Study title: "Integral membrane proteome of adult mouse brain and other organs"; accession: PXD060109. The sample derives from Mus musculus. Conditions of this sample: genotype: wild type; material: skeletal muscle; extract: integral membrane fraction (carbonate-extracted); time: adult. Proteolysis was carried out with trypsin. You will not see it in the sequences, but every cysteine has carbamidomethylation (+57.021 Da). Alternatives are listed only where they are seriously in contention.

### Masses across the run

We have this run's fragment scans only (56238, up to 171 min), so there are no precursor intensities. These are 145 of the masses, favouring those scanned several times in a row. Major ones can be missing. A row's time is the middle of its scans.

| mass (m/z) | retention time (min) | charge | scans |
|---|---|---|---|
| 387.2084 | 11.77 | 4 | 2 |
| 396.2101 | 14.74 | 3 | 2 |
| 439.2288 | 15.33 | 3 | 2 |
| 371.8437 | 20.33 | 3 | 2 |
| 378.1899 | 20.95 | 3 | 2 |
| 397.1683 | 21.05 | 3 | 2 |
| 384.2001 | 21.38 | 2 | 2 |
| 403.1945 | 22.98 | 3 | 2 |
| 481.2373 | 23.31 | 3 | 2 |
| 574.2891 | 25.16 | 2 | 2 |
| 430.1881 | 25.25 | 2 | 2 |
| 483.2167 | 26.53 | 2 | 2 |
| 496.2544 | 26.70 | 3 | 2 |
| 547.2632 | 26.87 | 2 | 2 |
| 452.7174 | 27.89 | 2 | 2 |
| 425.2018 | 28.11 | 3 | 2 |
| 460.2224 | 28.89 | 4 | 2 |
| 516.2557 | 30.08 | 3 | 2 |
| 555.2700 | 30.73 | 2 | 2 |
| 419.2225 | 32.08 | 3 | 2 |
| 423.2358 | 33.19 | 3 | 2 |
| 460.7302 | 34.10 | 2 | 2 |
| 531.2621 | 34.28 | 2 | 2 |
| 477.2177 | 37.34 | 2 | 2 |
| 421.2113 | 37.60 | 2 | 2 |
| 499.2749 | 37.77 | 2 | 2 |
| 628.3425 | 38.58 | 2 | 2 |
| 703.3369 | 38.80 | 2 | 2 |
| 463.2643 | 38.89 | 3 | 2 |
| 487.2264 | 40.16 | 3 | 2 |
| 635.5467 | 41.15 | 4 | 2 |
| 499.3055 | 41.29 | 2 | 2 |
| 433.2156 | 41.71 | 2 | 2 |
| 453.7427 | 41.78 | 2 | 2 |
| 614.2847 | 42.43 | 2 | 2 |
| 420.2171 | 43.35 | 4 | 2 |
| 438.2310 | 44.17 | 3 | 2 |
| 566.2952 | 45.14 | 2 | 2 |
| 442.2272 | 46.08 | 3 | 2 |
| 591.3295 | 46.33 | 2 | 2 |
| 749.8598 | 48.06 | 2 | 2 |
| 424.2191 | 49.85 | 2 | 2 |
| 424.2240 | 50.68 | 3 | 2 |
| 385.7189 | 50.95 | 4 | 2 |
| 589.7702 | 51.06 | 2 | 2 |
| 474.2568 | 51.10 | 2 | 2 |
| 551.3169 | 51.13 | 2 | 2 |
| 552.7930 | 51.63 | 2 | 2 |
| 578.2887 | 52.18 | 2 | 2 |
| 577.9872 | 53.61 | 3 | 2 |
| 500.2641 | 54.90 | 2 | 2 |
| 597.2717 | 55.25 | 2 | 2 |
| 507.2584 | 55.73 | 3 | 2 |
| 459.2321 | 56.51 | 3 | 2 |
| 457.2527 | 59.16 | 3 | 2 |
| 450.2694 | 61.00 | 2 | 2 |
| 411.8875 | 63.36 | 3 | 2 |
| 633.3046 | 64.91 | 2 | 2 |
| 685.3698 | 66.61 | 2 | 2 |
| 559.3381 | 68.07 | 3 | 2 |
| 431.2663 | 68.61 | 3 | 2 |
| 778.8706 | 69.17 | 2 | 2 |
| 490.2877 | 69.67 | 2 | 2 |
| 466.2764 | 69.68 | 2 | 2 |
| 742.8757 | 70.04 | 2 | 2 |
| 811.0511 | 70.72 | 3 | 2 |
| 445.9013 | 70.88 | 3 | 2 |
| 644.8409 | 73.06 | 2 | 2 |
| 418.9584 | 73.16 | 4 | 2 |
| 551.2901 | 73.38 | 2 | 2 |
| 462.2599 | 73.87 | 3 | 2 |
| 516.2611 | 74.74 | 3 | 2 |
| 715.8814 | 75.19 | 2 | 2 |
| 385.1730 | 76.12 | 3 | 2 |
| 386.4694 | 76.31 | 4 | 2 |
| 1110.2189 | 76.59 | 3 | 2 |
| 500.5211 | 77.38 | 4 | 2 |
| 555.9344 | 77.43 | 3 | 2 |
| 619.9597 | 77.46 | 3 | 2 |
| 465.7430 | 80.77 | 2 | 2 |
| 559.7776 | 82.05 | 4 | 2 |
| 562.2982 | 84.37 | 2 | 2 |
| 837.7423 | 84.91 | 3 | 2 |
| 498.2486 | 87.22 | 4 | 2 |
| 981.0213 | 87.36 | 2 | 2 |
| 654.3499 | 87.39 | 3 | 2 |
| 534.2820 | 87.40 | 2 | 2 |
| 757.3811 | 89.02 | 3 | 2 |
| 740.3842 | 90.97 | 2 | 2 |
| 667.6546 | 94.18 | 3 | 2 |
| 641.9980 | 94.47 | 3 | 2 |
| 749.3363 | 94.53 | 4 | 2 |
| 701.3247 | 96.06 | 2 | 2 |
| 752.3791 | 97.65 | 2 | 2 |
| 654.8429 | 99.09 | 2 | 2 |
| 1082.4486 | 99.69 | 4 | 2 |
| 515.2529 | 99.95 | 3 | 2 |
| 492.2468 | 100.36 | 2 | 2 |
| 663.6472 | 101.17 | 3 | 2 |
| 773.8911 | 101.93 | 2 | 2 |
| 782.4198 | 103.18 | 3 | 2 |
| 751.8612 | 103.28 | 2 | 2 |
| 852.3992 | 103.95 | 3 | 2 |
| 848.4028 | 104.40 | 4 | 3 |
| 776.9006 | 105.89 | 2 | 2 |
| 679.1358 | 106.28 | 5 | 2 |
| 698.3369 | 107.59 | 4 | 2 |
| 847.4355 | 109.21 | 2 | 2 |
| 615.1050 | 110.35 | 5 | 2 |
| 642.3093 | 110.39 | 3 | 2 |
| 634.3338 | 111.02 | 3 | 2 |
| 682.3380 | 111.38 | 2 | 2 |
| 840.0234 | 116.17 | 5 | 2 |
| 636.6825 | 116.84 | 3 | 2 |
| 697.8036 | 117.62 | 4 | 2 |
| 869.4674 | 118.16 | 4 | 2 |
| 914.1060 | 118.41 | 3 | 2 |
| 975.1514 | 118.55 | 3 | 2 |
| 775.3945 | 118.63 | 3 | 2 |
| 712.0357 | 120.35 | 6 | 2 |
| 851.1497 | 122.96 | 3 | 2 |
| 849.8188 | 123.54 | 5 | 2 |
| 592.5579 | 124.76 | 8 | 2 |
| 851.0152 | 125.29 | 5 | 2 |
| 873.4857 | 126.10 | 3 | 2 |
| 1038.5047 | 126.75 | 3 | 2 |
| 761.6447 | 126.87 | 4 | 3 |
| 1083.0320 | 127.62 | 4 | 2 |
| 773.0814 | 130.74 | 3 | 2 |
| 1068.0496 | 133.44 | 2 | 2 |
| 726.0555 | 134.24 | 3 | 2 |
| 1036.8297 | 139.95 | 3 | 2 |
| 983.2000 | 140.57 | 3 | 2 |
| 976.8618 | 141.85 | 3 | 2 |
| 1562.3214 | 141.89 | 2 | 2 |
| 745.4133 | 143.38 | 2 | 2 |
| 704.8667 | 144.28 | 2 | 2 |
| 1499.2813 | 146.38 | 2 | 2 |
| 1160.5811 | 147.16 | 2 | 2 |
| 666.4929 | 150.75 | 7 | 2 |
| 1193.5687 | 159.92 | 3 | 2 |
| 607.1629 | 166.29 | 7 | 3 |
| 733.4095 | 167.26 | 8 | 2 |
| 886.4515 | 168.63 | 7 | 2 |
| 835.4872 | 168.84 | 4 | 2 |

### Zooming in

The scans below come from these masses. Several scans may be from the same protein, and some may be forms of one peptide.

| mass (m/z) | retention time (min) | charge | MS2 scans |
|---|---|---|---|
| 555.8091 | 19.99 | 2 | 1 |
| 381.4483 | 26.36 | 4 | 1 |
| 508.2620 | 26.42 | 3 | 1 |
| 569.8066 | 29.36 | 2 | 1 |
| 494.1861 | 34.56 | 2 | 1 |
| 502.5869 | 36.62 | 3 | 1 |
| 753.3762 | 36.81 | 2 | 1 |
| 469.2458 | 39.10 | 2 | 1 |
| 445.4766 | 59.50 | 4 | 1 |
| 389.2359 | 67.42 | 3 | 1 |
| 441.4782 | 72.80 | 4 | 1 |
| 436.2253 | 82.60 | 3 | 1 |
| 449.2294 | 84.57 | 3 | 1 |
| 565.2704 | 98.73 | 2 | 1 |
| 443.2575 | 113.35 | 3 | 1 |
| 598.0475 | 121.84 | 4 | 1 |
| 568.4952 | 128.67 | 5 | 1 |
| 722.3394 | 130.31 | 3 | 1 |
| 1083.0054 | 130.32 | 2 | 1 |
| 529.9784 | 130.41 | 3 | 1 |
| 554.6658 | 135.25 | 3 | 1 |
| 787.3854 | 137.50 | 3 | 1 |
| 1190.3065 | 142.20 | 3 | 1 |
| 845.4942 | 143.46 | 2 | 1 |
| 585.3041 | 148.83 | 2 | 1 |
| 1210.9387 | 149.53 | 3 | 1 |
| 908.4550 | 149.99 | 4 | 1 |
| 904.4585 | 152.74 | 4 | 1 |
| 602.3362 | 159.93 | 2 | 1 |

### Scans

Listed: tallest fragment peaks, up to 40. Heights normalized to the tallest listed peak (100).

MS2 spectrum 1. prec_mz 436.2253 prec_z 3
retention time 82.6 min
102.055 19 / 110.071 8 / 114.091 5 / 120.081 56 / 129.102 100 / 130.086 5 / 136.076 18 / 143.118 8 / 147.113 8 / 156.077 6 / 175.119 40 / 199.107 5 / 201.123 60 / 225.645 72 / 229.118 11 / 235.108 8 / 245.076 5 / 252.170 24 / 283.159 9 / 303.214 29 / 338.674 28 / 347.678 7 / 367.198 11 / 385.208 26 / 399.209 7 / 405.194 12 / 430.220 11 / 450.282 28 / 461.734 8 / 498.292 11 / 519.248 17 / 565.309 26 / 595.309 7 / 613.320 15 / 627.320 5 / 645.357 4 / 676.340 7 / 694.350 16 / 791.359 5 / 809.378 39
Leading candidate: [+27.9949]-LKDIDEDFKR
Confidence: 0.90
Source protein: Atlastin-2 (Atl2, Q6PA06)
Fragment matches: 102.055 -> Imm-E, 114.091 -> a1, 120.081 -> Imm-F, 175.119 -> y1, 201.123 -> internal DI-CO, 225.645 -> y3(2+), 229.118 -> internal DI, 245.076 -> internal DE, 252.170 -> b2-H2O, 283.159 -> y4(2+), 303.214 -> y2, 338.674 -> y5-H2O(2+), 347.678 -> y5(2+), 367.198 -> b3-H2O, 385.208 -> b3, 405.194 -> y6(2+), 430.220 -> p-H2O(3+), 450.282 -> y3, 461.734 -> y7(2+), 498.292 -> b4, 519.248 -> y8(2+), 565.309 -> y4, 595.309 -> b5-H2O, 613.320 -> b5, 676.340 -> y5-H2O, 694.350 -> y5, 809.378 -> y6

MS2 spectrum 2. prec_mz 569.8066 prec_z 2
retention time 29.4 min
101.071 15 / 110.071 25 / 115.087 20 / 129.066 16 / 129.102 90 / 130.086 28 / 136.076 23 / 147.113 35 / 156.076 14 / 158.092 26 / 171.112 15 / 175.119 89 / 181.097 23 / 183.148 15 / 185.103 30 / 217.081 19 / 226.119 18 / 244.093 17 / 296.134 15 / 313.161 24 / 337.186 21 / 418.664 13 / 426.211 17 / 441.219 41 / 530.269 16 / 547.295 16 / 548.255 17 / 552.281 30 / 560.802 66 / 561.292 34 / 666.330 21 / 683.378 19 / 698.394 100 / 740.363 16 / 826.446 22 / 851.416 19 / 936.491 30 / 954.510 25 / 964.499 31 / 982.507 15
Leading candidate: [+27.9949]-RQQPQQGLR
Confidence: 0.85
Other contenders: none of these (0.15)
Source protein: Atlastin-2 (Atl2, Q6PA06)
Fragment matches: 101.071 -> Imm-Q, 158.092 -> y1-NH3, 171.112 -> internal GL, 175.119 -> y1, 185.103 -> b1, 226.119 -> internal QP, 296.134 -> b2-NH3, 313.161 -> b2, 426.211 -> b7(2+), 441.219 -> b3, 560.802 -> p-H2O(2+), 561.292 -> p-NH3(2+), 666.330 -> b5, 698.394 -> y6, 826.446 -> y7, 851.416 -> b7, 954.510 -> y8, 964.499 -> b8

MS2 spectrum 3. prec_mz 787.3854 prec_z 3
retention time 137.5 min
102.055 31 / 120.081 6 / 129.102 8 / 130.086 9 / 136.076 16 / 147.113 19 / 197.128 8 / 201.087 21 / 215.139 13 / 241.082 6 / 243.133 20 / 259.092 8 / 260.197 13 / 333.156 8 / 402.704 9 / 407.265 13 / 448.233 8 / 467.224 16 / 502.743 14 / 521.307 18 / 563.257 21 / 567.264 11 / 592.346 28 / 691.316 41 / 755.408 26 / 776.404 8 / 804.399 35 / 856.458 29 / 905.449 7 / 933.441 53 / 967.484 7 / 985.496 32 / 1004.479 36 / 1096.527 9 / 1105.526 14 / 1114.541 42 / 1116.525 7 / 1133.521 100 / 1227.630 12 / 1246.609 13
Leading candidate: RYQDQLEAEIEETYANFIK
Confidence: 0.99
Source protein: Atlastin-2 (Atl2, Q6PA06)
Fragment matches: 102.055 -> Imm-E, 120.081 -> Imm-F, 129.102 -> y1-H2O, 130.086 -> y1-NH3, 136.076 -> Imm-Y, 147.113 -> y1, 201.087 -> internal EA, 215.139 -> internal LE-CO, 241.082 -> internal EE-H2O, 243.133 -> internal LE, 259.092 -> internal EE, 260.197 -> y2, 333.156 -> internal ANF, 402.704 -> b6(2+), 407.265 -> y3, 448.233 -> b3, 467.224 -> b7(2+), 502.743 -> b8(2+), 521.307 -> y4, 563.257 -> b4, 567.264 -> b9(2+), 592.346 -> y5, 691.316 -> b5, 755.408 -> y6, 776.404 -> a6, 804.399 -> b6, 856.458 -> y7, 905.449 -> a7, 933.441 -> b7, 967.484 -> y8-H2O, 985.496 -> y8, 1004.479 -> b8, 1096.527 -> y9-H2O, 1105.526 -> a9, 1114.541 -> y9, 1133.521 -> b9, 1227.630 -> y10, 1246.609 -> b10

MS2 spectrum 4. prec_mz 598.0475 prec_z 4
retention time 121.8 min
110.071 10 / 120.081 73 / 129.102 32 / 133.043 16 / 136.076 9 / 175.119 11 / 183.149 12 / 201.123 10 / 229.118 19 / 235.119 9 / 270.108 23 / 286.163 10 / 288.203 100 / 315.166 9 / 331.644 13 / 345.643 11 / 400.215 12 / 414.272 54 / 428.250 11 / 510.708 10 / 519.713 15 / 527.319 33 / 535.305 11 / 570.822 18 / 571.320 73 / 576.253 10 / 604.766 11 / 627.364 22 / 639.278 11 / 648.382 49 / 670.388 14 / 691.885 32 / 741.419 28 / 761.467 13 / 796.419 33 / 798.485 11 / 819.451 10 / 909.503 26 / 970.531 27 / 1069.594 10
Leading candidate: HIHNCFS[+27.9949]NLGCFLLPHPGLK
Confidence: 0.20
Other contenders: [+27.9949]-HIHNCFSNLGCFLLPHPGLK (0.10); none of these (0.70)
The peaks do not settle the modification site.
Source protein: Atlastin-2 (Atl2, Q6PA06), if the peptide is right
Fragment matches for the first candidate: 110.071 -> Imm-H, 120.081 -> Imm-F, 129.102 -> y1-H2O, 133.043 -> Imm-C(cam), 331.644 -> b5(2+), 414.272 -> y4, 510.708 -> b8-H2O(2+), 519.713 -> b8(2+), 576.253 -> b9(2+), 604.766 -> b10(2+), 648.382 -> y6, 761.467 -> y7

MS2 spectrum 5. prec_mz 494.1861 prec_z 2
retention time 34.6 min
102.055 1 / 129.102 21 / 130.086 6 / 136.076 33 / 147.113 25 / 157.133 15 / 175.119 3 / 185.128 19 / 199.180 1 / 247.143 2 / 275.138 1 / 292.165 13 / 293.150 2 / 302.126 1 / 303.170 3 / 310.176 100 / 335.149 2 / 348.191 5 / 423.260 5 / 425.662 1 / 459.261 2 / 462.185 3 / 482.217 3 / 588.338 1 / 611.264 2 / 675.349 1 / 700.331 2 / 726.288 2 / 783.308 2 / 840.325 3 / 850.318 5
Leading candidate: M[+15.9949]GGDEFCR
Confidence: 0.90
Source protein: Atlastin-2 (Atl2, Q6PA06)
Fragment matches: 102.055 -> Imm-E, 175.119 -> y1, 335.149 -> y2, 462.185 -> p-CH4SO(2+), 482.217 -> y3, 611.264 -> y4, 726.288 -> y5, 783.308 -> y6, 840.325 -> y7

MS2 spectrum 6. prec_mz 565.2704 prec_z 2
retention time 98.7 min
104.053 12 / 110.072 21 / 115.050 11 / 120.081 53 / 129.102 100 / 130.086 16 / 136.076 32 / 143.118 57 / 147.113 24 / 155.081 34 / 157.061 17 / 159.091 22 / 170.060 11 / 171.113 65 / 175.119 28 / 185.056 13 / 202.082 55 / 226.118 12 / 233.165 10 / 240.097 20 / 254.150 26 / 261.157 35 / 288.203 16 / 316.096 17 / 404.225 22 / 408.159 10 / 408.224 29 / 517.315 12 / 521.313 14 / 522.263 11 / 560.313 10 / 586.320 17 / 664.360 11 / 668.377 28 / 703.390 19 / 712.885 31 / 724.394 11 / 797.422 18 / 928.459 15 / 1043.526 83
Leading candidate: SNMEFLFNK
Confidence: 0.99
Source protein: Dolichyl-diphosphooligosaccharide--protein glycosyltransferase subunit MAGT1 (Magt1, Q9CQY5)
Fragment matches: 104.053 -> Imm-M, 120.081 -> Imm-F, 129.102 -> y1-H2O, 130.086 -> y1-NH3, 147.113 -> y1, 185.056 -> b2-NH3, 202.082 -> b2, 261.157 -> y2, 316.096 -> b3-NH3, 408.159 -> internal MEF, 408.224 -> y3, 521.313 -> y4, 668.377 -> y5, 797.422 -> y6, 928.459 -> y7

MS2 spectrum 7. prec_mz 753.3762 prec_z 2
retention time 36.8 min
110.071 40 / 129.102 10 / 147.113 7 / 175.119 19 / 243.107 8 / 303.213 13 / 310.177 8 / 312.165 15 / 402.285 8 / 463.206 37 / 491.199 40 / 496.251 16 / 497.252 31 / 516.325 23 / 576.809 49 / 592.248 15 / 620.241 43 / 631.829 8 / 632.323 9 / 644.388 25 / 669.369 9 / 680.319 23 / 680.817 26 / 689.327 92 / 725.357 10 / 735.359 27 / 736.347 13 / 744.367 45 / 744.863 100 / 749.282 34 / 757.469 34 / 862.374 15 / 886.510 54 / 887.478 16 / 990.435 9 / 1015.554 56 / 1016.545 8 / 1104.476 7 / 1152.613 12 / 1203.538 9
Leading candidate: [-17.0265]-QNQHEELQNVRK
Confidence: 0.99
Source protein: Atlastin-2 (Atl2, Q6PA06)
Fragment matches: 110.071 -> Imm-H, 129.102 -> y1-H2O, 147.113 -> y1, 243.107 -> internal NQ, 303.213 -> y2, 402.285 -> y3, 463.206 -> a4, 491.199 -> b4, 516.325 -> y4, 576.809 -> y9(2+), 592.248 -> a5, 620.241 -> b5, 631.829 -> y10-H2O(2+), 632.323 -> y10-NH3(2+), 644.388 -> y5, 680.319 -> b11(2+), 680.817 -> b11(2+) isotope, 744.367 -> p-H2O(2+), 744.863 -> p-NH3(2+), 749.282 -> b6, 757.469 -> y6, 862.374 -> b7, 886.510 -> y7, 990.435 -> b8, 1015.554 -> y8, 1104.476 -> b9, 1152.613 -> y9, 1203.538 -> b10

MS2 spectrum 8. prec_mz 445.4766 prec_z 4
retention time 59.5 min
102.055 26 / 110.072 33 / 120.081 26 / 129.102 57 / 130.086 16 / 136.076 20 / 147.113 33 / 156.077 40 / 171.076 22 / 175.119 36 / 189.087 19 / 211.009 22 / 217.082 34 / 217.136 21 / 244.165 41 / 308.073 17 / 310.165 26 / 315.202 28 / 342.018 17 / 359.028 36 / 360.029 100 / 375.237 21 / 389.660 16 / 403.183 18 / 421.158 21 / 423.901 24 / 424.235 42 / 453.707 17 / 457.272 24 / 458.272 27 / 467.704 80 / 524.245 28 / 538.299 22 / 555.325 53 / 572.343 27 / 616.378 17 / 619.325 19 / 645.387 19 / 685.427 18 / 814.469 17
Leading candidate: VGHSTAHDEIIPM[+15.9949]SIR
Confidence: 0.90
Source protein: Malectin (Mlec, Q6ZQI3)
Fragment matches: 102.055 -> Imm-E, 110.072 -> Imm-H, 129.102 -> a2, 175.119 -> y1, 310.165 -> y5(2+), 375.237 -> y3, 403.183 -> b8(2+), 458.272 -> y4-CH4SO, 467.704 -> b9(2+), 524.245 -> b10(2+), 555.325 -> y5-CH4SO, 619.325 -> y5
Probable second peptide in the scan: M[+15.9949]CLVEIEKAPK/3 at m/z 445.23, with 147.113 -> y1, 244.165 -> y2, 308.073 -> b2, 315.202 -> y3, 421.158 -> b3, 572.343 -> y5, 685.427 -> y6, 814.469 -> y7

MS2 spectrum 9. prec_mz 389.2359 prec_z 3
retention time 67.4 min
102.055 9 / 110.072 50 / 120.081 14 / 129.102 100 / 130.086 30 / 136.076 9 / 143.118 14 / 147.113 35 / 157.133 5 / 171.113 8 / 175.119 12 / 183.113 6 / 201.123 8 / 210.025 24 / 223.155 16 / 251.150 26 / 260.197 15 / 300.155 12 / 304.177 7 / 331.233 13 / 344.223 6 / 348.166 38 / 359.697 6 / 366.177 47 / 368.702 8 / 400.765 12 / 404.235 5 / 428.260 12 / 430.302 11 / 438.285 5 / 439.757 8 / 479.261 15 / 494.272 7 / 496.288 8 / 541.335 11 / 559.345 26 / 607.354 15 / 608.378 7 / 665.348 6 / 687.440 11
Leading candidate: HLDLKEVALK
Confidence: 0.99
Source protein: Atlastin-2 (Atl2, Q6PA06)
Fragment matches: 102.055 -> Imm-E, 110.072 -> Imm-H, 129.102 -> y1-H2O, 130.086 -> y1-NH3, 143.118 -> internal VA-CO, 147.113 -> y1, 171.113 -> internal VA, 223.155 -> a2, 251.150 -> b2, 260.197 -> y2, 300.155 -> internal EVA, 331.233 -> y3, 344.223 -> y6(2+), 348.166 -> b3-H2O, 359.697 -> b6-H2O(2+), 366.177 -> b3, 368.702 -> b6(2+), 400.765 -> y7(2+), 430.302 -> y4, 479.261 -> b4, 541.335 -> y5-H2O, 559.345 -> y5, 607.354 -> b5, 687.440 -> y6

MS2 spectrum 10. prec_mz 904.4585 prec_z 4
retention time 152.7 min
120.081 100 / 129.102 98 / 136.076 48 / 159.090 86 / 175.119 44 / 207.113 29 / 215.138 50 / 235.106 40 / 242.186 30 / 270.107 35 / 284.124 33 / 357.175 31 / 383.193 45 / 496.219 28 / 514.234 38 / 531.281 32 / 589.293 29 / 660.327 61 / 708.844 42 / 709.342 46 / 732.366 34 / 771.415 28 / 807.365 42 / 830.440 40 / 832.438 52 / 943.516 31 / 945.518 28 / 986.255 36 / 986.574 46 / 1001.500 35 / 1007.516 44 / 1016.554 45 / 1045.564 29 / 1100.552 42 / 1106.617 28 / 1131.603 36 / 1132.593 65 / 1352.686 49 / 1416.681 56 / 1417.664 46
Leading candidate: EIGTMIDQIAETLWEQVLKPLGDNLM[+15.9949]EENIR
Confidence: 0.90
Source protein: Atlastin-2 (Atl2, Q6PA06)
Fragment matches: 159.090 -> Imm-W, 175.119 -> y1, 215.138 -> a2, 357.175 -> internal IDQ, 383.193 -> b4-H2O, 514.234 -> b5-H2O, 531.281 -> y4, 660.327 -> y5, 708.844 -> y12(2+), 709.342 -> y12(2+) isotope, 807.365 -> y6, 1001.500 -> b9, 1007.516 -> y17(2+), 1100.552 -> y18(2+), 1352.686 -> y12-CH4SO, 1416.681 -> y12

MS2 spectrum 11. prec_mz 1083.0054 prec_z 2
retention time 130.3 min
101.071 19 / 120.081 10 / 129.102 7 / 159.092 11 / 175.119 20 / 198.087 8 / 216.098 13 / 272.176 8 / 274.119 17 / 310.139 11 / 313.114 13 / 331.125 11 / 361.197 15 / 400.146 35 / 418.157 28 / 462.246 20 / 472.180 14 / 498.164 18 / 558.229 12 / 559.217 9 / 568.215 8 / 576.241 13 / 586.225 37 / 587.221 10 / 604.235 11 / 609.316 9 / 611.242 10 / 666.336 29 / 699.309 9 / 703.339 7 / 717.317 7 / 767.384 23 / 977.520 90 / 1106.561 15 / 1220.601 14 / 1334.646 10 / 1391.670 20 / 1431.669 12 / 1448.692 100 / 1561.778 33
Leading candidate: DSQSWIGGNNEPLTGFTWR
Confidence: 0.99
Source protein: Atlastin-2 (Atl2, Q6PA06)
Fragment matches: 101.071 -> Imm-Q, 120.081 -> Imm-F, 159.092 -> Imm-W, 175.119 -> y1, 198.087 -> internal SQ-H2O, 216.098 -> internal SQ, 274.119 -> internal SW, 313.114 -> b3-H2O, 331.125 -> b3, 361.197 -> y2, 400.146 -> b4-H2O, 418.157 -> b4, 462.246 -> y3, 576.241 -> a5, 586.225 -> b5-H2O, 604.235 -> b5, 609.316 -> y4, 666.336 -> y5, 699.309 -> b6-H2O, 717.317 -> b6, 767.384 -> y6, 977.520 -> y8, 1106.561 -> y9, 1220.601 -> y10, 1334.646 -> y11, 1391.670 -> y12, 1431.669 -> y13-NH3, 1448.692 -> y13, 1561.778 -> y14

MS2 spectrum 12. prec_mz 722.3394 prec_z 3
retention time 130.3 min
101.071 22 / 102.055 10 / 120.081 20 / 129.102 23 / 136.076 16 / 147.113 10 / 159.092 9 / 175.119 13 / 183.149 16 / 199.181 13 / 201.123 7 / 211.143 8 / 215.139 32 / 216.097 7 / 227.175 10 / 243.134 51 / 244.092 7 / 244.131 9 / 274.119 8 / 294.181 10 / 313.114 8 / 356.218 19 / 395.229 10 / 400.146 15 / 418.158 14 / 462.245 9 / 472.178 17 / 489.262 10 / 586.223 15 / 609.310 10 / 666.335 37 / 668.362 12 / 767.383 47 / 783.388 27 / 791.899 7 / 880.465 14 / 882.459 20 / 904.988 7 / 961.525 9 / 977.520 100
The same neutral mass as scan 11, in a different charge state and at about the same time. Recurring here: scan 11's b4, y1, y3, y4, y5, y6 and y8.
Leading candidate: DSQSWIGGNNEPLTGFTWR
Confidence: 0.90
Source protein: Atlastin-2 (Atl2, Q6PA06)
Fragment matches: 101.071 -> Imm-Q, 102.055 -> Imm-E, 120.081 -> Imm-F, 159.092 -> Imm-W, 175.119 -> y1, 183.149 -> internal PL-CO, 211.143 -> internal PL, 215.139 -> internal LT, 216.097 -> internal SQ, 244.092 -> internal NE, 274.119 -> internal SW, 313.114 -> b3-H2O, 400.146 -> b4-H2O, 418.158 -> b4, 462.245 -> y3, 489.262 -> y8(2+), 586.223 -> b5-H2O, 609.310 -> y4, 666.335 -> y5, 767.383 -> y6, 880.465 -> y7, 977.520 -> y8

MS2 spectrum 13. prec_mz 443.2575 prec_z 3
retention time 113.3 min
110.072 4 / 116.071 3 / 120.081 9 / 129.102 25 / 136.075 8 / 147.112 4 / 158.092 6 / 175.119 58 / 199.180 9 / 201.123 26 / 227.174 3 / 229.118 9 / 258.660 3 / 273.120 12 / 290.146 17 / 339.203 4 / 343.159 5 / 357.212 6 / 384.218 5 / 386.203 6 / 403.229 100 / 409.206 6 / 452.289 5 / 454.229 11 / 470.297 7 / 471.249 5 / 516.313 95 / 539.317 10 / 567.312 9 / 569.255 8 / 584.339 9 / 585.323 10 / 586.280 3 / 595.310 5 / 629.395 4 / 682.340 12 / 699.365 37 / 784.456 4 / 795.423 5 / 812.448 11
Leading candidate: DLKLDNILLDR
Confidence: 0.99
Source protein: Protein kinase C theta type (Prkcq, Q02111)
Fragment matches: 158.092 -> y1-NH3, 175.119 -> y1, 199.180 -> internal IL-CO, 201.123 -> a2, 227.174 -> internal IL, 229.118 -> b2, 258.660 -> y4(2+), 273.120 -> y2-NH3, 290.146 -> y2, 339.203 -> b3-H2O, 343.159 -> internal LDN, 357.212 -> b3, 386.203 -> y3-NH3, 403.229 -> y3, 452.289 -> b4-H2O, 470.297 -> b4, 516.313 -> y4, 567.312 -> b5-H2O, 585.323 -> b5, 629.395 -> y5, 682.340 -> b6-NH3, 699.365 -> b6, 784.456 -> a7, 795.423 -> b7-NH3, 812.448 -> b7

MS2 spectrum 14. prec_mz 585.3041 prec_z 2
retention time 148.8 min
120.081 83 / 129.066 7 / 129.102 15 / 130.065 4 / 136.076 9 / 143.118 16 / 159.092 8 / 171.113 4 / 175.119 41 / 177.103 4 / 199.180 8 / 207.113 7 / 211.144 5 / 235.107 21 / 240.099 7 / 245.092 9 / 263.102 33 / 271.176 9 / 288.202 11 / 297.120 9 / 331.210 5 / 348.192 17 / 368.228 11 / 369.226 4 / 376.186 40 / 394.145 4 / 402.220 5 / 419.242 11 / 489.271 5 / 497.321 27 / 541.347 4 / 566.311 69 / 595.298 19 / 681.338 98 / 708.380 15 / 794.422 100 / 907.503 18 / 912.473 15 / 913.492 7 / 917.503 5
Leading candidate: [+27.9949]-SFLLDFMLR
Confidence: 0.70
Other contenders: [+27.9949]-SFILDFMLR (0.15); none of these (0.15)
The sequence fits with Ile and with Leu.
Source protein: Atlastin-2 (Atl2, Q6PA06) (or a close relative)
Fragment matches for the first candidate: 120.081 -> Imm-F, 175.119 -> y1, 235.107 -> a2, 245.092 -> b2-H2O, 263.102 -> b2, 271.176 -> y2-NH3, 288.202 -> y2, 348.192 -> a3, 376.186 -> b3, 394.145 -> internal DFM, 402.220 -> y3-NH3, 419.242 -> y3, 489.271 -> b4, 566.311 -> y4, 681.338 -> y5, 794.422 -> y6, 907.503 -> y7

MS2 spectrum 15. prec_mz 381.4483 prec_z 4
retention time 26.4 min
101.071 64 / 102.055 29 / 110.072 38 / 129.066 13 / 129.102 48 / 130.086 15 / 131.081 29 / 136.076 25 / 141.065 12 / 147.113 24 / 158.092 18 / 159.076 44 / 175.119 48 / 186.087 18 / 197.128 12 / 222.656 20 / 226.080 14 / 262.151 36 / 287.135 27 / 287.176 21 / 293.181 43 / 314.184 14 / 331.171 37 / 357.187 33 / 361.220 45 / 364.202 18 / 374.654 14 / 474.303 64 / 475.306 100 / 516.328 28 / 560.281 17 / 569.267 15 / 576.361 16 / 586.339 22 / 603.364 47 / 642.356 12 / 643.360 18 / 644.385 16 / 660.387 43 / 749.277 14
Against scan 7, the neutral mass is about 17.03 Da heavier. Recurring here: scan 7's y1, y4 and y5.
Leading candidate: QNQHEELQNVRK
Confidence: 0.90
Source protein: Atlastin-2 (Atl2, Q6PA06)
Fragment matches: 101.071 -> a1, 102.055 -> Imm-E, 110.072 -> Imm-H, 129.102 -> y1-H2O, 130.086 -> y1-NH3, 147.113 -> y1, 226.080 -> b2-NH3, 314.184 -> y5-NH3(2+), 374.654 -> b6-H2O(2+), 516.328 -> y4, 644.385 -> y5, 749.277 -> b6-NH3

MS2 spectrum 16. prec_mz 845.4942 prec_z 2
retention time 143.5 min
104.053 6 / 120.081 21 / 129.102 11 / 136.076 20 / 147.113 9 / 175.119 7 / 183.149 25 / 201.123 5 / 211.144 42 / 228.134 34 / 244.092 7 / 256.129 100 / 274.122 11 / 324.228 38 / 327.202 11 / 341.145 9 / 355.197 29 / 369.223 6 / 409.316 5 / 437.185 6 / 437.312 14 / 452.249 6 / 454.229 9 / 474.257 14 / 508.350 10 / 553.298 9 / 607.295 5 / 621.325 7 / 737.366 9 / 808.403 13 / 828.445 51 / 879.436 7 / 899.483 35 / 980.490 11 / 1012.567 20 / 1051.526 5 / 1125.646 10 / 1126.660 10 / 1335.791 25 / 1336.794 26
Leading candidate: [+27.9949]-NLVPLLLAPENLVEK
Confidence: 0.85
Other contenders: none of these (0.15)
Source protein: Atlastin-2 (Atl2, Q6PA06)
Fragment matches: 129.102 -> y1-H2O, 147.113 -> y1, 183.149 -> internal PL-CO, 211.144 -> internal PL, 228.134 -> a2, 244.092 -> internal EN, 256.129 -> b2, 324.228 -> internal PLL, 327.202 -> a3, 341.145 -> internal PEN, 355.197 -> b3, 437.312 -> internal PLLL, 452.249 -> b4, 454.229 -> internal PENL, 508.350 -> internal PLLLA, 553.298 -> internal PENLV, 828.445 -> y7, 899.483 -> y8, 1012.567 -> y9, 1125.646 -> y10, 1335.791 -> y12, 1336.794 -> y12 isotope

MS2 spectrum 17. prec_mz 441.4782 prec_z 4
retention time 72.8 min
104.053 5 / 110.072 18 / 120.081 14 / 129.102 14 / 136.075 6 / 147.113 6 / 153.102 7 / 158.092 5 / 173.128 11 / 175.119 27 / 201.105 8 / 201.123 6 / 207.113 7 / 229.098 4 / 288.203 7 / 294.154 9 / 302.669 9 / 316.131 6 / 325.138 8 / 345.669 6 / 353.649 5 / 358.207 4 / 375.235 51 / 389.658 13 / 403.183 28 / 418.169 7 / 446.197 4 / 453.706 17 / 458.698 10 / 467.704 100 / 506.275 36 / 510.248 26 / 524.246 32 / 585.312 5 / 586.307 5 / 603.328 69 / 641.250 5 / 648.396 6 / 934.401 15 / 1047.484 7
Against scan 8, the neutral mass is about 15.99 Da lighter. Shared peaks include scan 8's b8(2+), b9(2+), b10(2+), y1 and y3. Shifted by that mass: that scan's y5 to 603.328.
Leading candidate: VGHSTAHDEIIPMSIR
Confidence: 0.99
Source protein: Malectin (Mlec, Q6ZQI3)
Fragment matches: 104.053 -> Imm-M, 110.072 -> Imm-H, 129.102 -> a2, 158.092 -> y1-NH3, 173.128 -> internal SI-CO, 175.119 -> y1, 201.105 -> internal PM-CO, 201.123 -> internal SI, 229.098 -> internal PM, 288.203 -> y2, 294.154 -> b3, 316.131 -> internal PMS, 345.669 -> b7(2+), 358.207 -> y3-NH3, 375.235 -> y3, 403.183 -> b8(2+), 458.698 -> b9-H2O(2+), 467.704 -> b9(2+), 506.275 -> y4, 524.246 -> b10(2+), 585.312 -> y5-H2O, 586.307 -> y5-NH3, 603.328 -> y5, 934.401 -> b9, 1047.484 -> b10

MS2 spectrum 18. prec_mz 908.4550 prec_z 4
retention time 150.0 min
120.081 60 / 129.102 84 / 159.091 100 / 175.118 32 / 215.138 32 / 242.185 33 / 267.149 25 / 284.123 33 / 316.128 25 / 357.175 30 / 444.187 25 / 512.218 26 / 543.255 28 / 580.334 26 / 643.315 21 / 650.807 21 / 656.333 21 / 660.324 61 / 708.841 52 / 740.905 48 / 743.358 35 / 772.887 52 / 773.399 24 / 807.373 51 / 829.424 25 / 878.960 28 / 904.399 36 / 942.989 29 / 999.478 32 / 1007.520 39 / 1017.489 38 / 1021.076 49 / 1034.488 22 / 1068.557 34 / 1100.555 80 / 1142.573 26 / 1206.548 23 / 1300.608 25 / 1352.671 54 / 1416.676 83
Compared with scan 10, this peptide measures about 15.99 Da heavier. The peaks in common include that scan's y1, y5, y6, y12, y12(2+), y17(2+) and y18(2+). Moved by the same mass: that scan's b9 to 1017.489.
Leading candidate: EIGTM[+15.9949]IDQIAETLWEQVLKPLGDNLM[+15.9949]EENIR
Confidence: 0.90
Source protein: Atlastin-2 (Atl2, Q6PA06)
Fragment matches: 159.091 -> Imm-W, 175.118 -> y1, 215.138 -> a2, 242.185 -> internal LK, 316.128 -> internal WE, 357.175 -> internal IDQ, 444.187 -> internal WEQ, 543.255 -> internal WEQV, 643.315 -> b6-H2O, 660.324 -> y5, 708.841 -> y12(2+), 772.887 -> y13(2+), 807.373 -> y6, 829.424 -> y14(2+), 878.960 -> y15(2+), 904.399 -> b8, 942.989 -> y16(2+), 999.478 -> b9-H2O, 1007.520 -> y17(2+), 1017.489 -> b9, 1034.488 -> y8, 1068.557 -> y18-CH4SO(2+), 1100.555 -> y18(2+), 1206.548 -> y10, 1300.608 -> b12-H2O, 1352.671 -> y12-CH4SO, 1416.676 -> y12

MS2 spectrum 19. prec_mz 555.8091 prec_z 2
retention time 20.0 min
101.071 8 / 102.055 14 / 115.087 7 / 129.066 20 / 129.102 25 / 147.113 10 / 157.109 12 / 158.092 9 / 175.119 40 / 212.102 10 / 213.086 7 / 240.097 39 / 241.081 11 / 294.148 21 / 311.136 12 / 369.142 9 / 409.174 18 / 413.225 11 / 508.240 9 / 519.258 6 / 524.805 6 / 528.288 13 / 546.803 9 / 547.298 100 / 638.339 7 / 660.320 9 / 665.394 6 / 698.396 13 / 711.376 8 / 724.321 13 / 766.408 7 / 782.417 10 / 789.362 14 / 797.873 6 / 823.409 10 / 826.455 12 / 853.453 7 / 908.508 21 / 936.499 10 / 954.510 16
Against scan 2, the neutral mass is about 28.00 Da lighter. Shared peaks include scan 2's y1, y6, y7 and y8. Shifted by that mass: scan 2's b3 to 413.225, b5 to 638.339, b7 to 823.409, b8 to 936.499.
Leading candidate: RQQPQQGLR
Confidence: 0.99
Source protein: Atlastin-2 (Atl2, Q6PA06)
Fragment matches: 101.071 -> Imm-Q, 157.109 -> y1-H2O, 158.092 -> y1-NH3, 175.119 -> y1, 413.225 -> b3, 546.803 -> p-H2O(2+), 547.298 -> p-NH3(2+), 638.339 -> b5, 698.396 -> y6, 766.408 -> b6, 823.409 -> b7, 826.455 -> y7, 908.508 -> a8, 936.499 -> b8, 954.510 -> y8

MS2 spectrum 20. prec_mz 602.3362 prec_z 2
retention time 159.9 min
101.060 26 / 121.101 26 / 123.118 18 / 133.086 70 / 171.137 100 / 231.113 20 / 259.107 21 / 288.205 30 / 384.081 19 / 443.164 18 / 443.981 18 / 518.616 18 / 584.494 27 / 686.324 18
Leading candidate: NGSLMREKIR
Confidence: 0.30
Other contenders: none of these (0.70)
Source protein: Xylulose kinase (Xylb, Q3TNA1), if the peptide is right
Fragment matches: 231.113 -> a3, 259.107 -> b3, 288.205 -> y2

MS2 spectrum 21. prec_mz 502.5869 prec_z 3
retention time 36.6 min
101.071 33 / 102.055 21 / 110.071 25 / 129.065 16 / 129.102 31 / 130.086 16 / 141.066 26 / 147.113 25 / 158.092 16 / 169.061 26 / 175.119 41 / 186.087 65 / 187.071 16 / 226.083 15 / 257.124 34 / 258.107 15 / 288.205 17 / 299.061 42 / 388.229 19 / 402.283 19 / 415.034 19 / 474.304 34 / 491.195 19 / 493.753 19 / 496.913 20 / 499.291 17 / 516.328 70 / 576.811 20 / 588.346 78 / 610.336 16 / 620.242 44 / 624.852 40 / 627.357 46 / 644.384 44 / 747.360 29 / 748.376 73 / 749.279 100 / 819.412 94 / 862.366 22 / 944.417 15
Same neutral mass as scan 7, at another charge and at about the same time. Shared peaks include scan 7's b5, b6, b7, y1, y3, y4, y5 and y9(2+).
Leading candidate: [-17.0265]-QNQHEELQNVRK
Confidence: 0.99
Source protein: Atlastin-2 (Atl2, Q6PA06)
Fragment matches: 101.071 -> Imm-Q, 102.055 -> Imm-E, 110.071 -> Imm-H, 129.102 -> y1-H2O, 130.086 -> y1-NH3, 147.113 -> y1, 226.083 -> b2, 402.283 -> y3, 491.195 -> b4, 496.913 -> p-NH3(3+), 499.291 -> y4-NH3, 516.328 -> y4, 576.811 -> y9(2+), 620.242 -> b5, 627.357 -> y5-NH3, 644.384 -> y5, 749.279 -> b6, 862.366 -> b7
Probable second peptide in the scan: ANACNSVIR/2 at m/z 502.75, with 175.119 -> y1, 186.087 -> b2, 257.124 -> b3, 288.205 -> y2, 474.304 -> y4, 588.346 -> y5, 748.376 -> y6, 819.412 -> y7

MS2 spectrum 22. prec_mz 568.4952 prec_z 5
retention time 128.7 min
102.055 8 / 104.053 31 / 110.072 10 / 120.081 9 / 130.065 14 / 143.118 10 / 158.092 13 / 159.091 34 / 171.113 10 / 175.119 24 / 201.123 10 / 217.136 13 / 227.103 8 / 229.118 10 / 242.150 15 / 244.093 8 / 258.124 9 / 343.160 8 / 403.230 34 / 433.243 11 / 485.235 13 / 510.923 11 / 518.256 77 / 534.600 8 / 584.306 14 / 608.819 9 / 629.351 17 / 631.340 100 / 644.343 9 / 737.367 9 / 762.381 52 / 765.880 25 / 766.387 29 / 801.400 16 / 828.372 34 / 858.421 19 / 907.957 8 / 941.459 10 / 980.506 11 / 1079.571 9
Leading candidate: AGLPESVIWAVNAGGEAHVDVHGIHFR
Confidence: 0.99
Source protein: Malectin (Mlec, Q6ZQI3)
Fragment matches: 102.055 -> Imm-E, 110.072 -> Imm-H, 120.081 -> Imm-F, 158.092 -> y1-NH3, 159.091 -> Imm-W, 175.119 -> y1, 242.150 -> b3, 244.093 -> internal GGE, 433.243 -> y7(2+), 510.923 -> y14(3+), 534.600 -> y15(3+), 608.819 -> y10(2+), 629.351 -> y5, 644.343 -> y11(2+), 737.367 -> y13(2+), 765.880 -> y14(2+), 766.387 -> y14(2+) isotope, 801.400 -> y15(2+), 858.421 -> y16(2+), 907.957 -> y17(2+), 980.506 -> y8, 1079.571 -> y9

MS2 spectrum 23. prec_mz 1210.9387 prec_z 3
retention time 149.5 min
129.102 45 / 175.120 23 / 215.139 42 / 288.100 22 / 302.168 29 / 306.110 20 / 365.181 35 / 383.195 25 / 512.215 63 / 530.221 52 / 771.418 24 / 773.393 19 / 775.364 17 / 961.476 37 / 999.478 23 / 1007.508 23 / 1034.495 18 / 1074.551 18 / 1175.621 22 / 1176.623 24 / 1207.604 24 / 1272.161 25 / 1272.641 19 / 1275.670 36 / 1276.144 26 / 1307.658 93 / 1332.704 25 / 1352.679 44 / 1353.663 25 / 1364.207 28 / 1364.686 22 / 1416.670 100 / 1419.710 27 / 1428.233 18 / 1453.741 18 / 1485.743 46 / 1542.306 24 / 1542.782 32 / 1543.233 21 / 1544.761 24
The same neutral mass as scan 18, in a different charge state and at about the same time. Shared peaks include scan 18's y1, y8, y12 and y17(2+).
Leading candidate: EIGTM[+15.9949]IDQIAETLWEQVLKPLGDNLM[+15.9949]EENIR
Confidence: 0.90
Source protein: Atlastin-2 (Atl2, Q6PA06)
Fragment matches: 175.120 -> y1, 215.139 -> a2, 288.100 -> internal GTM[+15.9949]-H2O, 306.110 -> internal GTM[+15.9949], 383.195 -> b4-H2O, 530.221 -> b5-H2O, 999.478 -> b9-H2O, 1007.508 -> y17(2+), 1034.495 -> y8, 1175.621 -> y20-CH4SO(2+), 1207.604 -> y20(2+), 1272.161 -> y21(2+), 1307.658 -> y22(2+), 1352.679 -> y12-CH4SO, 1364.207 -> y23(2+), 1416.670 -> y12, 1419.710 -> y24-NH3(2+), 1428.233 -> y24(2+), 1453.741 -> y25-CH4SO(2+), 1485.743 -> y25(2+), 1542.306 -> y26(2+), 1544.761 -> y13

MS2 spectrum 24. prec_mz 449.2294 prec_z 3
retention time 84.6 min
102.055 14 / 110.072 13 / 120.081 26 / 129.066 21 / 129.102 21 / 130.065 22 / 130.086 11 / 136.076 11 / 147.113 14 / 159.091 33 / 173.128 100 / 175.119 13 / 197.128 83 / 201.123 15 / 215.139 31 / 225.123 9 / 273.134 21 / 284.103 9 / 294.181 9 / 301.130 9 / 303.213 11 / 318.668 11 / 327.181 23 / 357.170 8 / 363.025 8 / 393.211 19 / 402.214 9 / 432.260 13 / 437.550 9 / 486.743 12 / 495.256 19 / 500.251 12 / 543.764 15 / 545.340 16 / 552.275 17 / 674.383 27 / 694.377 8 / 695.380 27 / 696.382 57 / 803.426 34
Leading candidate: EINWEELERK
Confidence: 0.99
Source protein: Protein kinase C theta type (Prkcq, Q02111)
Fragment matches: 102.055 -> a1, 129.102 -> y1-H2O, 130.086 -> y1-NH3, 147.113 -> y1, 159.091 -> Imm-W, 215.139 -> a2, 225.123 -> b2-H2O, 303.213 -> y2, 393.211 -> y6-H2O(2+), 402.214 -> y6(2+), 432.260 -> y3, 486.743 -> y7-NH3(2+), 495.256 -> y7(2+), 543.764 -> y8-NH3(2+), 545.340 -> y4, 552.275 -> y8(2+), 674.383 -> y5, 803.426 -> y6

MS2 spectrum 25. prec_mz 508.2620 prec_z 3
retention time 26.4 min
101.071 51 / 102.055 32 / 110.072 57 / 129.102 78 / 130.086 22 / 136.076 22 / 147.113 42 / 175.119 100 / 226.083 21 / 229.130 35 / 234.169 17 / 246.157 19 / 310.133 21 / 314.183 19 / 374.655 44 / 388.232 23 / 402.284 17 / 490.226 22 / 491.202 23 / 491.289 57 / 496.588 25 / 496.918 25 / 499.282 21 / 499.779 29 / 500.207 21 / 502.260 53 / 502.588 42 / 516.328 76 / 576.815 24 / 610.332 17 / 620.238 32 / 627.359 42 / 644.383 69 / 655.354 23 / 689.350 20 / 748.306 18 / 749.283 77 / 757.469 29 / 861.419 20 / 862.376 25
Same neutral mass as scan 15, in a different charge state and at about the same time. The peaks in common include that scan's y1, y4 and y5.
Leading candidate: QNQHEELQNVRK
Confidence: 0.99
Source protein: Atlastin-2 (Atl2, Q6PA06)
Fragment matches: 101.071 -> a1, 102.055 -> Imm-E, 110.072 -> Imm-H, 129.102 -> y1-H2O, 130.086 -> y1-NH3, 147.113 -> y1, 226.083 -> b2-NH3, 310.133 -> b5-H2O(2+), 314.183 -> y5-NH3(2+), 374.655 -> b6-H2O(2+), 402.284 -> y3, 491.202 -> b4-NH3, 499.282 -> y8-H2O(2+), 502.260 -> p-H2O(3+), 502.588 -> p-NH3(3+), 516.328 -> y4, 576.815 -> y9(2+), 620.238 -> b5-NH3, 627.359 -> y5-NH3, 644.383 -> y5, 689.350 -> y11-NH3(2+), 748.306 -> b6-H2O, 749.283 -> b6-NH3, 757.469 -> y6, 862.376 -> b7-NH3

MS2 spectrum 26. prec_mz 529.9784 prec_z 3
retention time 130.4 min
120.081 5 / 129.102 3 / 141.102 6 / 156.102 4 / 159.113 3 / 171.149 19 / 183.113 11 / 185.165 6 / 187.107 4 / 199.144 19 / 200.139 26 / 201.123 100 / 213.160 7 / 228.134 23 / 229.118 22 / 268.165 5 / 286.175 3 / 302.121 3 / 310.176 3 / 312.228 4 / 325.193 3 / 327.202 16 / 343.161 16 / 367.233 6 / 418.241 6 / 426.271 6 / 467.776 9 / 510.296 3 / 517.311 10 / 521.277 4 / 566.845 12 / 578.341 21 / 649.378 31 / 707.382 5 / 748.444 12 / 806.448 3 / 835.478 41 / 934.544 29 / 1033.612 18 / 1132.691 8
Leading candidate: DLNIVVVSVAGAFRK
Confidence: 0.99
Source protein: Atlastin-2 (Atl2, Q6PA06)
Fragment matches: 120.081 -> Imm-F, 129.102 -> y1-H2O, 159.113 -> internal VS-CO, 171.149 -> internal VV-CO, 185.165 -> internal IV-CO, 187.107 -> internal VS, 199.144 -> internal VV, 200.139 -> internal LN-CO, 201.123 -> a2, 213.160 -> internal IV, 228.134 -> internal LN, 229.118 -> b2, 268.165 -> internal VVS-H2O, 286.175 -> internal VVS, 312.228 -> internal IVV, 325.193 -> y6(2+), 327.202 -> internal NIV, 343.161 -> b3, 418.241 -> y8(2+), 426.271 -> internal NIVV, 467.776 -> y9(2+), 517.311 -> y10(2+), 566.845 -> y11(2+), 578.341 -> y5, 649.378 -> y6, 748.444 -> y7, 835.478 -> y8, 934.544 -> y9, 1033.612 -> y10, 1132.691 -> y11

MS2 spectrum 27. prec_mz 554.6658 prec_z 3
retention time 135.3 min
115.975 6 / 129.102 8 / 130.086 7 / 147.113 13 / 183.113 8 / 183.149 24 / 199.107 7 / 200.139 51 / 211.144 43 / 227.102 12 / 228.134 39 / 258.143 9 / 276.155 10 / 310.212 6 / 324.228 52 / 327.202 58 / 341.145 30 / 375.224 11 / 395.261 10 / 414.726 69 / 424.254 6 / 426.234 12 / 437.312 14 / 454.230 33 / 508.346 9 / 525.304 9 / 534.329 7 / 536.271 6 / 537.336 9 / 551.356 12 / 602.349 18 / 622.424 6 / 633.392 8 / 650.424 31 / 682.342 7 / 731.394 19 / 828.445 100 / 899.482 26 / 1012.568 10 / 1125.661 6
Relative to scan 16, this peptide measures about 28.00 Da lighter. Shared peaks include that scan's y1, y7, y8, y9 and y10. Shifted by that mass: that scan's b2 to 228.134, b3 to 327.202, b4 to 424.254.
Leading candidate: NLVPLLLAPENLVEK
Confidence: 0.99
Source protein: Atlastin-2 (Atl2, Q6PA06)
Fragment matches: 129.102 -> y1-H2O, 130.086 -> y1-NH3, 147.113 -> y1, 183.149 -> internal PL-CO, 199.107 -> internal PE-CO, 200.139 -> a2, 211.144 -> internal PL, 227.102 -> internal PE, 228.134 -> b2, 258.143 -> y2-H2O, 276.155 -> y2, 310.212 -> internal LVP, 324.228 -> internal PLL, 327.202 -> b3, 341.145 -> internal PEN, 375.224 -> y3, 414.726 -> y7(2+), 424.254 -> b4, 437.312 -> internal PLLL, 454.230 -> internal PENL, 508.346 -> internal PLLLA, 537.336 -> b5, 602.349 -> y5, 622.424 -> a6, 633.392 -> b6-NH3, 650.424 -> b6, 682.342 -> internal PENLVE, 731.394 -> y6, 828.445 -> y7, 899.482 -> y8, 1012.568 -> y9, 1125.661 -> y10

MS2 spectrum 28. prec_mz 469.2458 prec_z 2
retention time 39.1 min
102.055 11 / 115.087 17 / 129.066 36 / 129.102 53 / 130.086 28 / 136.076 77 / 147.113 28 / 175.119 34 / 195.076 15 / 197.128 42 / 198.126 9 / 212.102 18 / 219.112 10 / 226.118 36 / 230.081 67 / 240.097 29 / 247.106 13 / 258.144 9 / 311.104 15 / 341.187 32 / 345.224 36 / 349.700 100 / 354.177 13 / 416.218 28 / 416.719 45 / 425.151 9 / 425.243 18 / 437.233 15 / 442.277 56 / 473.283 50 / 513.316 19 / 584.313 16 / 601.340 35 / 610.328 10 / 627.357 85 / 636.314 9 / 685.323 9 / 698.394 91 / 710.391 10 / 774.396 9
Compared with scan 19, the neutral mass is about 173.13 Da lighter. The peaks in common include scan 19's y1 and y6. Moved by the same mass: scan 19's b3 to 240.097 (b2 here).
Leading candidate: [-17.0265]-QQPQQGLR
Confidence: 0.99
Source protein: Atlastin-2 (Atl2, Q6PA06)
Fragment matches: 175.119 -> y1, 212.102 -> a2, 240.097 -> b2, 341.187 -> y6-NH3(2+), 345.224 -> y3, 349.700 -> y6(2+), 354.177 -> internal QPQ, 473.283 -> y4, 584.313 -> y5-NH3, 601.340 -> y5, 698.394 -> y6
Probable second peptide in the scan: YM[+15.9949]NAPLGR/2 at m/z 469.23, with 311.104 -> b2, 425.151 -> b3, 442.277 -> y4, 513.316 -> y5, 627.357 -> y6, 774.396 -> y7

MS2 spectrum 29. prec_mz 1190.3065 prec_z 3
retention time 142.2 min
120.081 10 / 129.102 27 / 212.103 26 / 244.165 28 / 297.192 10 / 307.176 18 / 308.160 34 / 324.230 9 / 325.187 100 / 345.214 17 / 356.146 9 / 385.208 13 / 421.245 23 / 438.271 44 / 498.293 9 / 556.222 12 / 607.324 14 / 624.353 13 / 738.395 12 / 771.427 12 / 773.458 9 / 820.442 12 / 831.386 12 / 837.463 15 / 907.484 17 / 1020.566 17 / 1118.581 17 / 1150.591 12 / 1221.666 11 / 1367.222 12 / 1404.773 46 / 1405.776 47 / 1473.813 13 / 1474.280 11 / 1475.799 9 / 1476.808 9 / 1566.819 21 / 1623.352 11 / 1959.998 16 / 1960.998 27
Leading candidate: NPILWNVADVVIKFPEEEAPSTVLSQSLFTPK
Confidence: 0.90
Source protein: Dolichyl-diphosphooligosaccharide--protein glycosyltransferase subunit 2 (Rpn2, Q9DBG6)
Fragment matches: 120.081 -> Imm-F, 129.102 -> y1-H2O, 212.103 -> b2, 244.165 -> y2, 297.192 -> a3, 307.176 -> b3-H2O, 308.160 -> b3-NH3, 324.230 -> internal PIL, 325.187 -> b3, 345.214 -> y3, 356.146 -> internal PEE, 385.208 -> internal VADV, 421.245 -> b4-NH3, 438.271 -> b4, 498.293 -> internal PSTVL, 556.222 -> internal PEEEA, 607.324 -> b5-NH3, 624.353 -> b5, 738.395 -> b6, 837.463 -> b7, 907.484 -> y8, 1020.566 -> y9, 1221.666 -> b11, 1404.773 -> y13, 1405.776 -> y13 isotope, 1475.799 -> y14, 1476.808 -> y14 isotope, 1959.998 -> y18, 1960.998 -> y18 isotope

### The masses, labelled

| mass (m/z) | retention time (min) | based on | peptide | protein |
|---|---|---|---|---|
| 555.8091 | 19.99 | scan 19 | RQQPQQGLR | Atl2 |
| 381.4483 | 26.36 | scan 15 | QNQHEELQNVRK | Atl2 |
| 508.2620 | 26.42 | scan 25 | QNQHEELQNVRK | Atl2 |
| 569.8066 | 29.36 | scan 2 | [+27.9949]-RQQPQQGLR | Atl2 |
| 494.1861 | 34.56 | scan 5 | M[+15.9949]GGDEFCR | Atl2 |
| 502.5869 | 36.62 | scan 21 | [-17.0265]-QNQHEELQNVRK | Atl2 |
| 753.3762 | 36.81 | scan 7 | [-17.0265]-QNQHEELQNVRK | Atl2 |
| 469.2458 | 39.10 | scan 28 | [-17.0265]-QQPQQGLR | Atl2 |
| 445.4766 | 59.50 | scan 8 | VGHSTAHDEIIPM[+15.9949]SIR | Mlec |
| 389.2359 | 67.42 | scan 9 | HLDLKEVALK | Atl2 |
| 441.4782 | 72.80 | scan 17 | VGHSTAHDEIIPMSIR | Mlec |
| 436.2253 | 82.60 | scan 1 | [+27.9949]-LKDIDEDFKR | Atl2 |
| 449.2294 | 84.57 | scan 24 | EINWEELERK | Prkcq |
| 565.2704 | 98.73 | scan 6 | SNMEFLFNK | Magt1 |
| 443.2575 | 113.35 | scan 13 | DLKLDNILLDR | Prkcq |
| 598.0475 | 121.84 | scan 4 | HIHNCFS[+27.9949]NLGCFLLPHPGLK (only a guess) | Atl2, if the peptide is right |
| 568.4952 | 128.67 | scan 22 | AGLPESVIWAVNAGGEAHVDVHGIHFR | Mlec |
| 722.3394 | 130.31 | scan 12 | DSQSWIGGNNEPLTGFTWR | Atl2 |
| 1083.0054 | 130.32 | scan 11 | DSQSWIGGNNEPLTGFTWR | Atl2 |
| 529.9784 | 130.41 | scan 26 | DLNIVVVSVAGAFRK | Atl2 |
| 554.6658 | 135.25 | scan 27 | NLVPLLLAPENLVEK | Atl2 |
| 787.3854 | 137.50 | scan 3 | RYQDQLEAEIEETYANFIK | Atl2 |
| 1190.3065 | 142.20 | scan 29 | NPILWNVADVVIKFPEEEAPSTVLSQSLFTPK | Rpn2 |
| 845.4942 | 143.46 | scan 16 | [+27.9949]-NLVPLLLAPENLVEK | Atl2 |
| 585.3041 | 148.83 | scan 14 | [+27.9949]-SFLLDFMLR (I or L uncertain) | Atl2 (or a close relative) |
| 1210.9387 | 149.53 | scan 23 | EIGTM[+15.9949]IDQIAETLWEQVLKPLGDNLM[+15.9949]EENIR | Atl2 |
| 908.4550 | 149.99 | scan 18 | EIGTM[+15.9949]IDQIAETLWEQVLKPLGDNLM[+15.9949]EENIR | Atl2 |
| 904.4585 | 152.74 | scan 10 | EIGTMIDQIAETLWEQVLKPLGDNLM[+15.9949]EENIR | Atl2 |
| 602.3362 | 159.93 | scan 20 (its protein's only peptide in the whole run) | NGSLMREKIR (only a guess) | Xylb, if the peptide is right (rests on one peptide) |

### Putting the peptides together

- Scans 1, 2, 3, 5, 7, 9, 10, 11, 12, 14, 15, 16, 18, 19, 21, 23, 25, 26, 27 and 28: 12 peptides of Atlastin-2 (Atl2, Q6PA06). These scans cover residues 10-18, 91-105, 108-116, 122-140, 271-282, 313-322, 326-340, 418-427, 435-461 and 529-559 of its 583 residues. 1 of the peptides could also come from a close relative. Scan 4 may belong here too.
- Scans 8, 17 and 22: 2 peptides of Malectin (Mlec, Q6ZQI3). These scans cover residues 41-67 and 158-173 of its 291 residues.
- Scans 13 and 24: 2 peptides of Protein kinase C theta type (Prkcq, Q02111). These scans cover residues 504-514 and 636-645 of its 707 residues.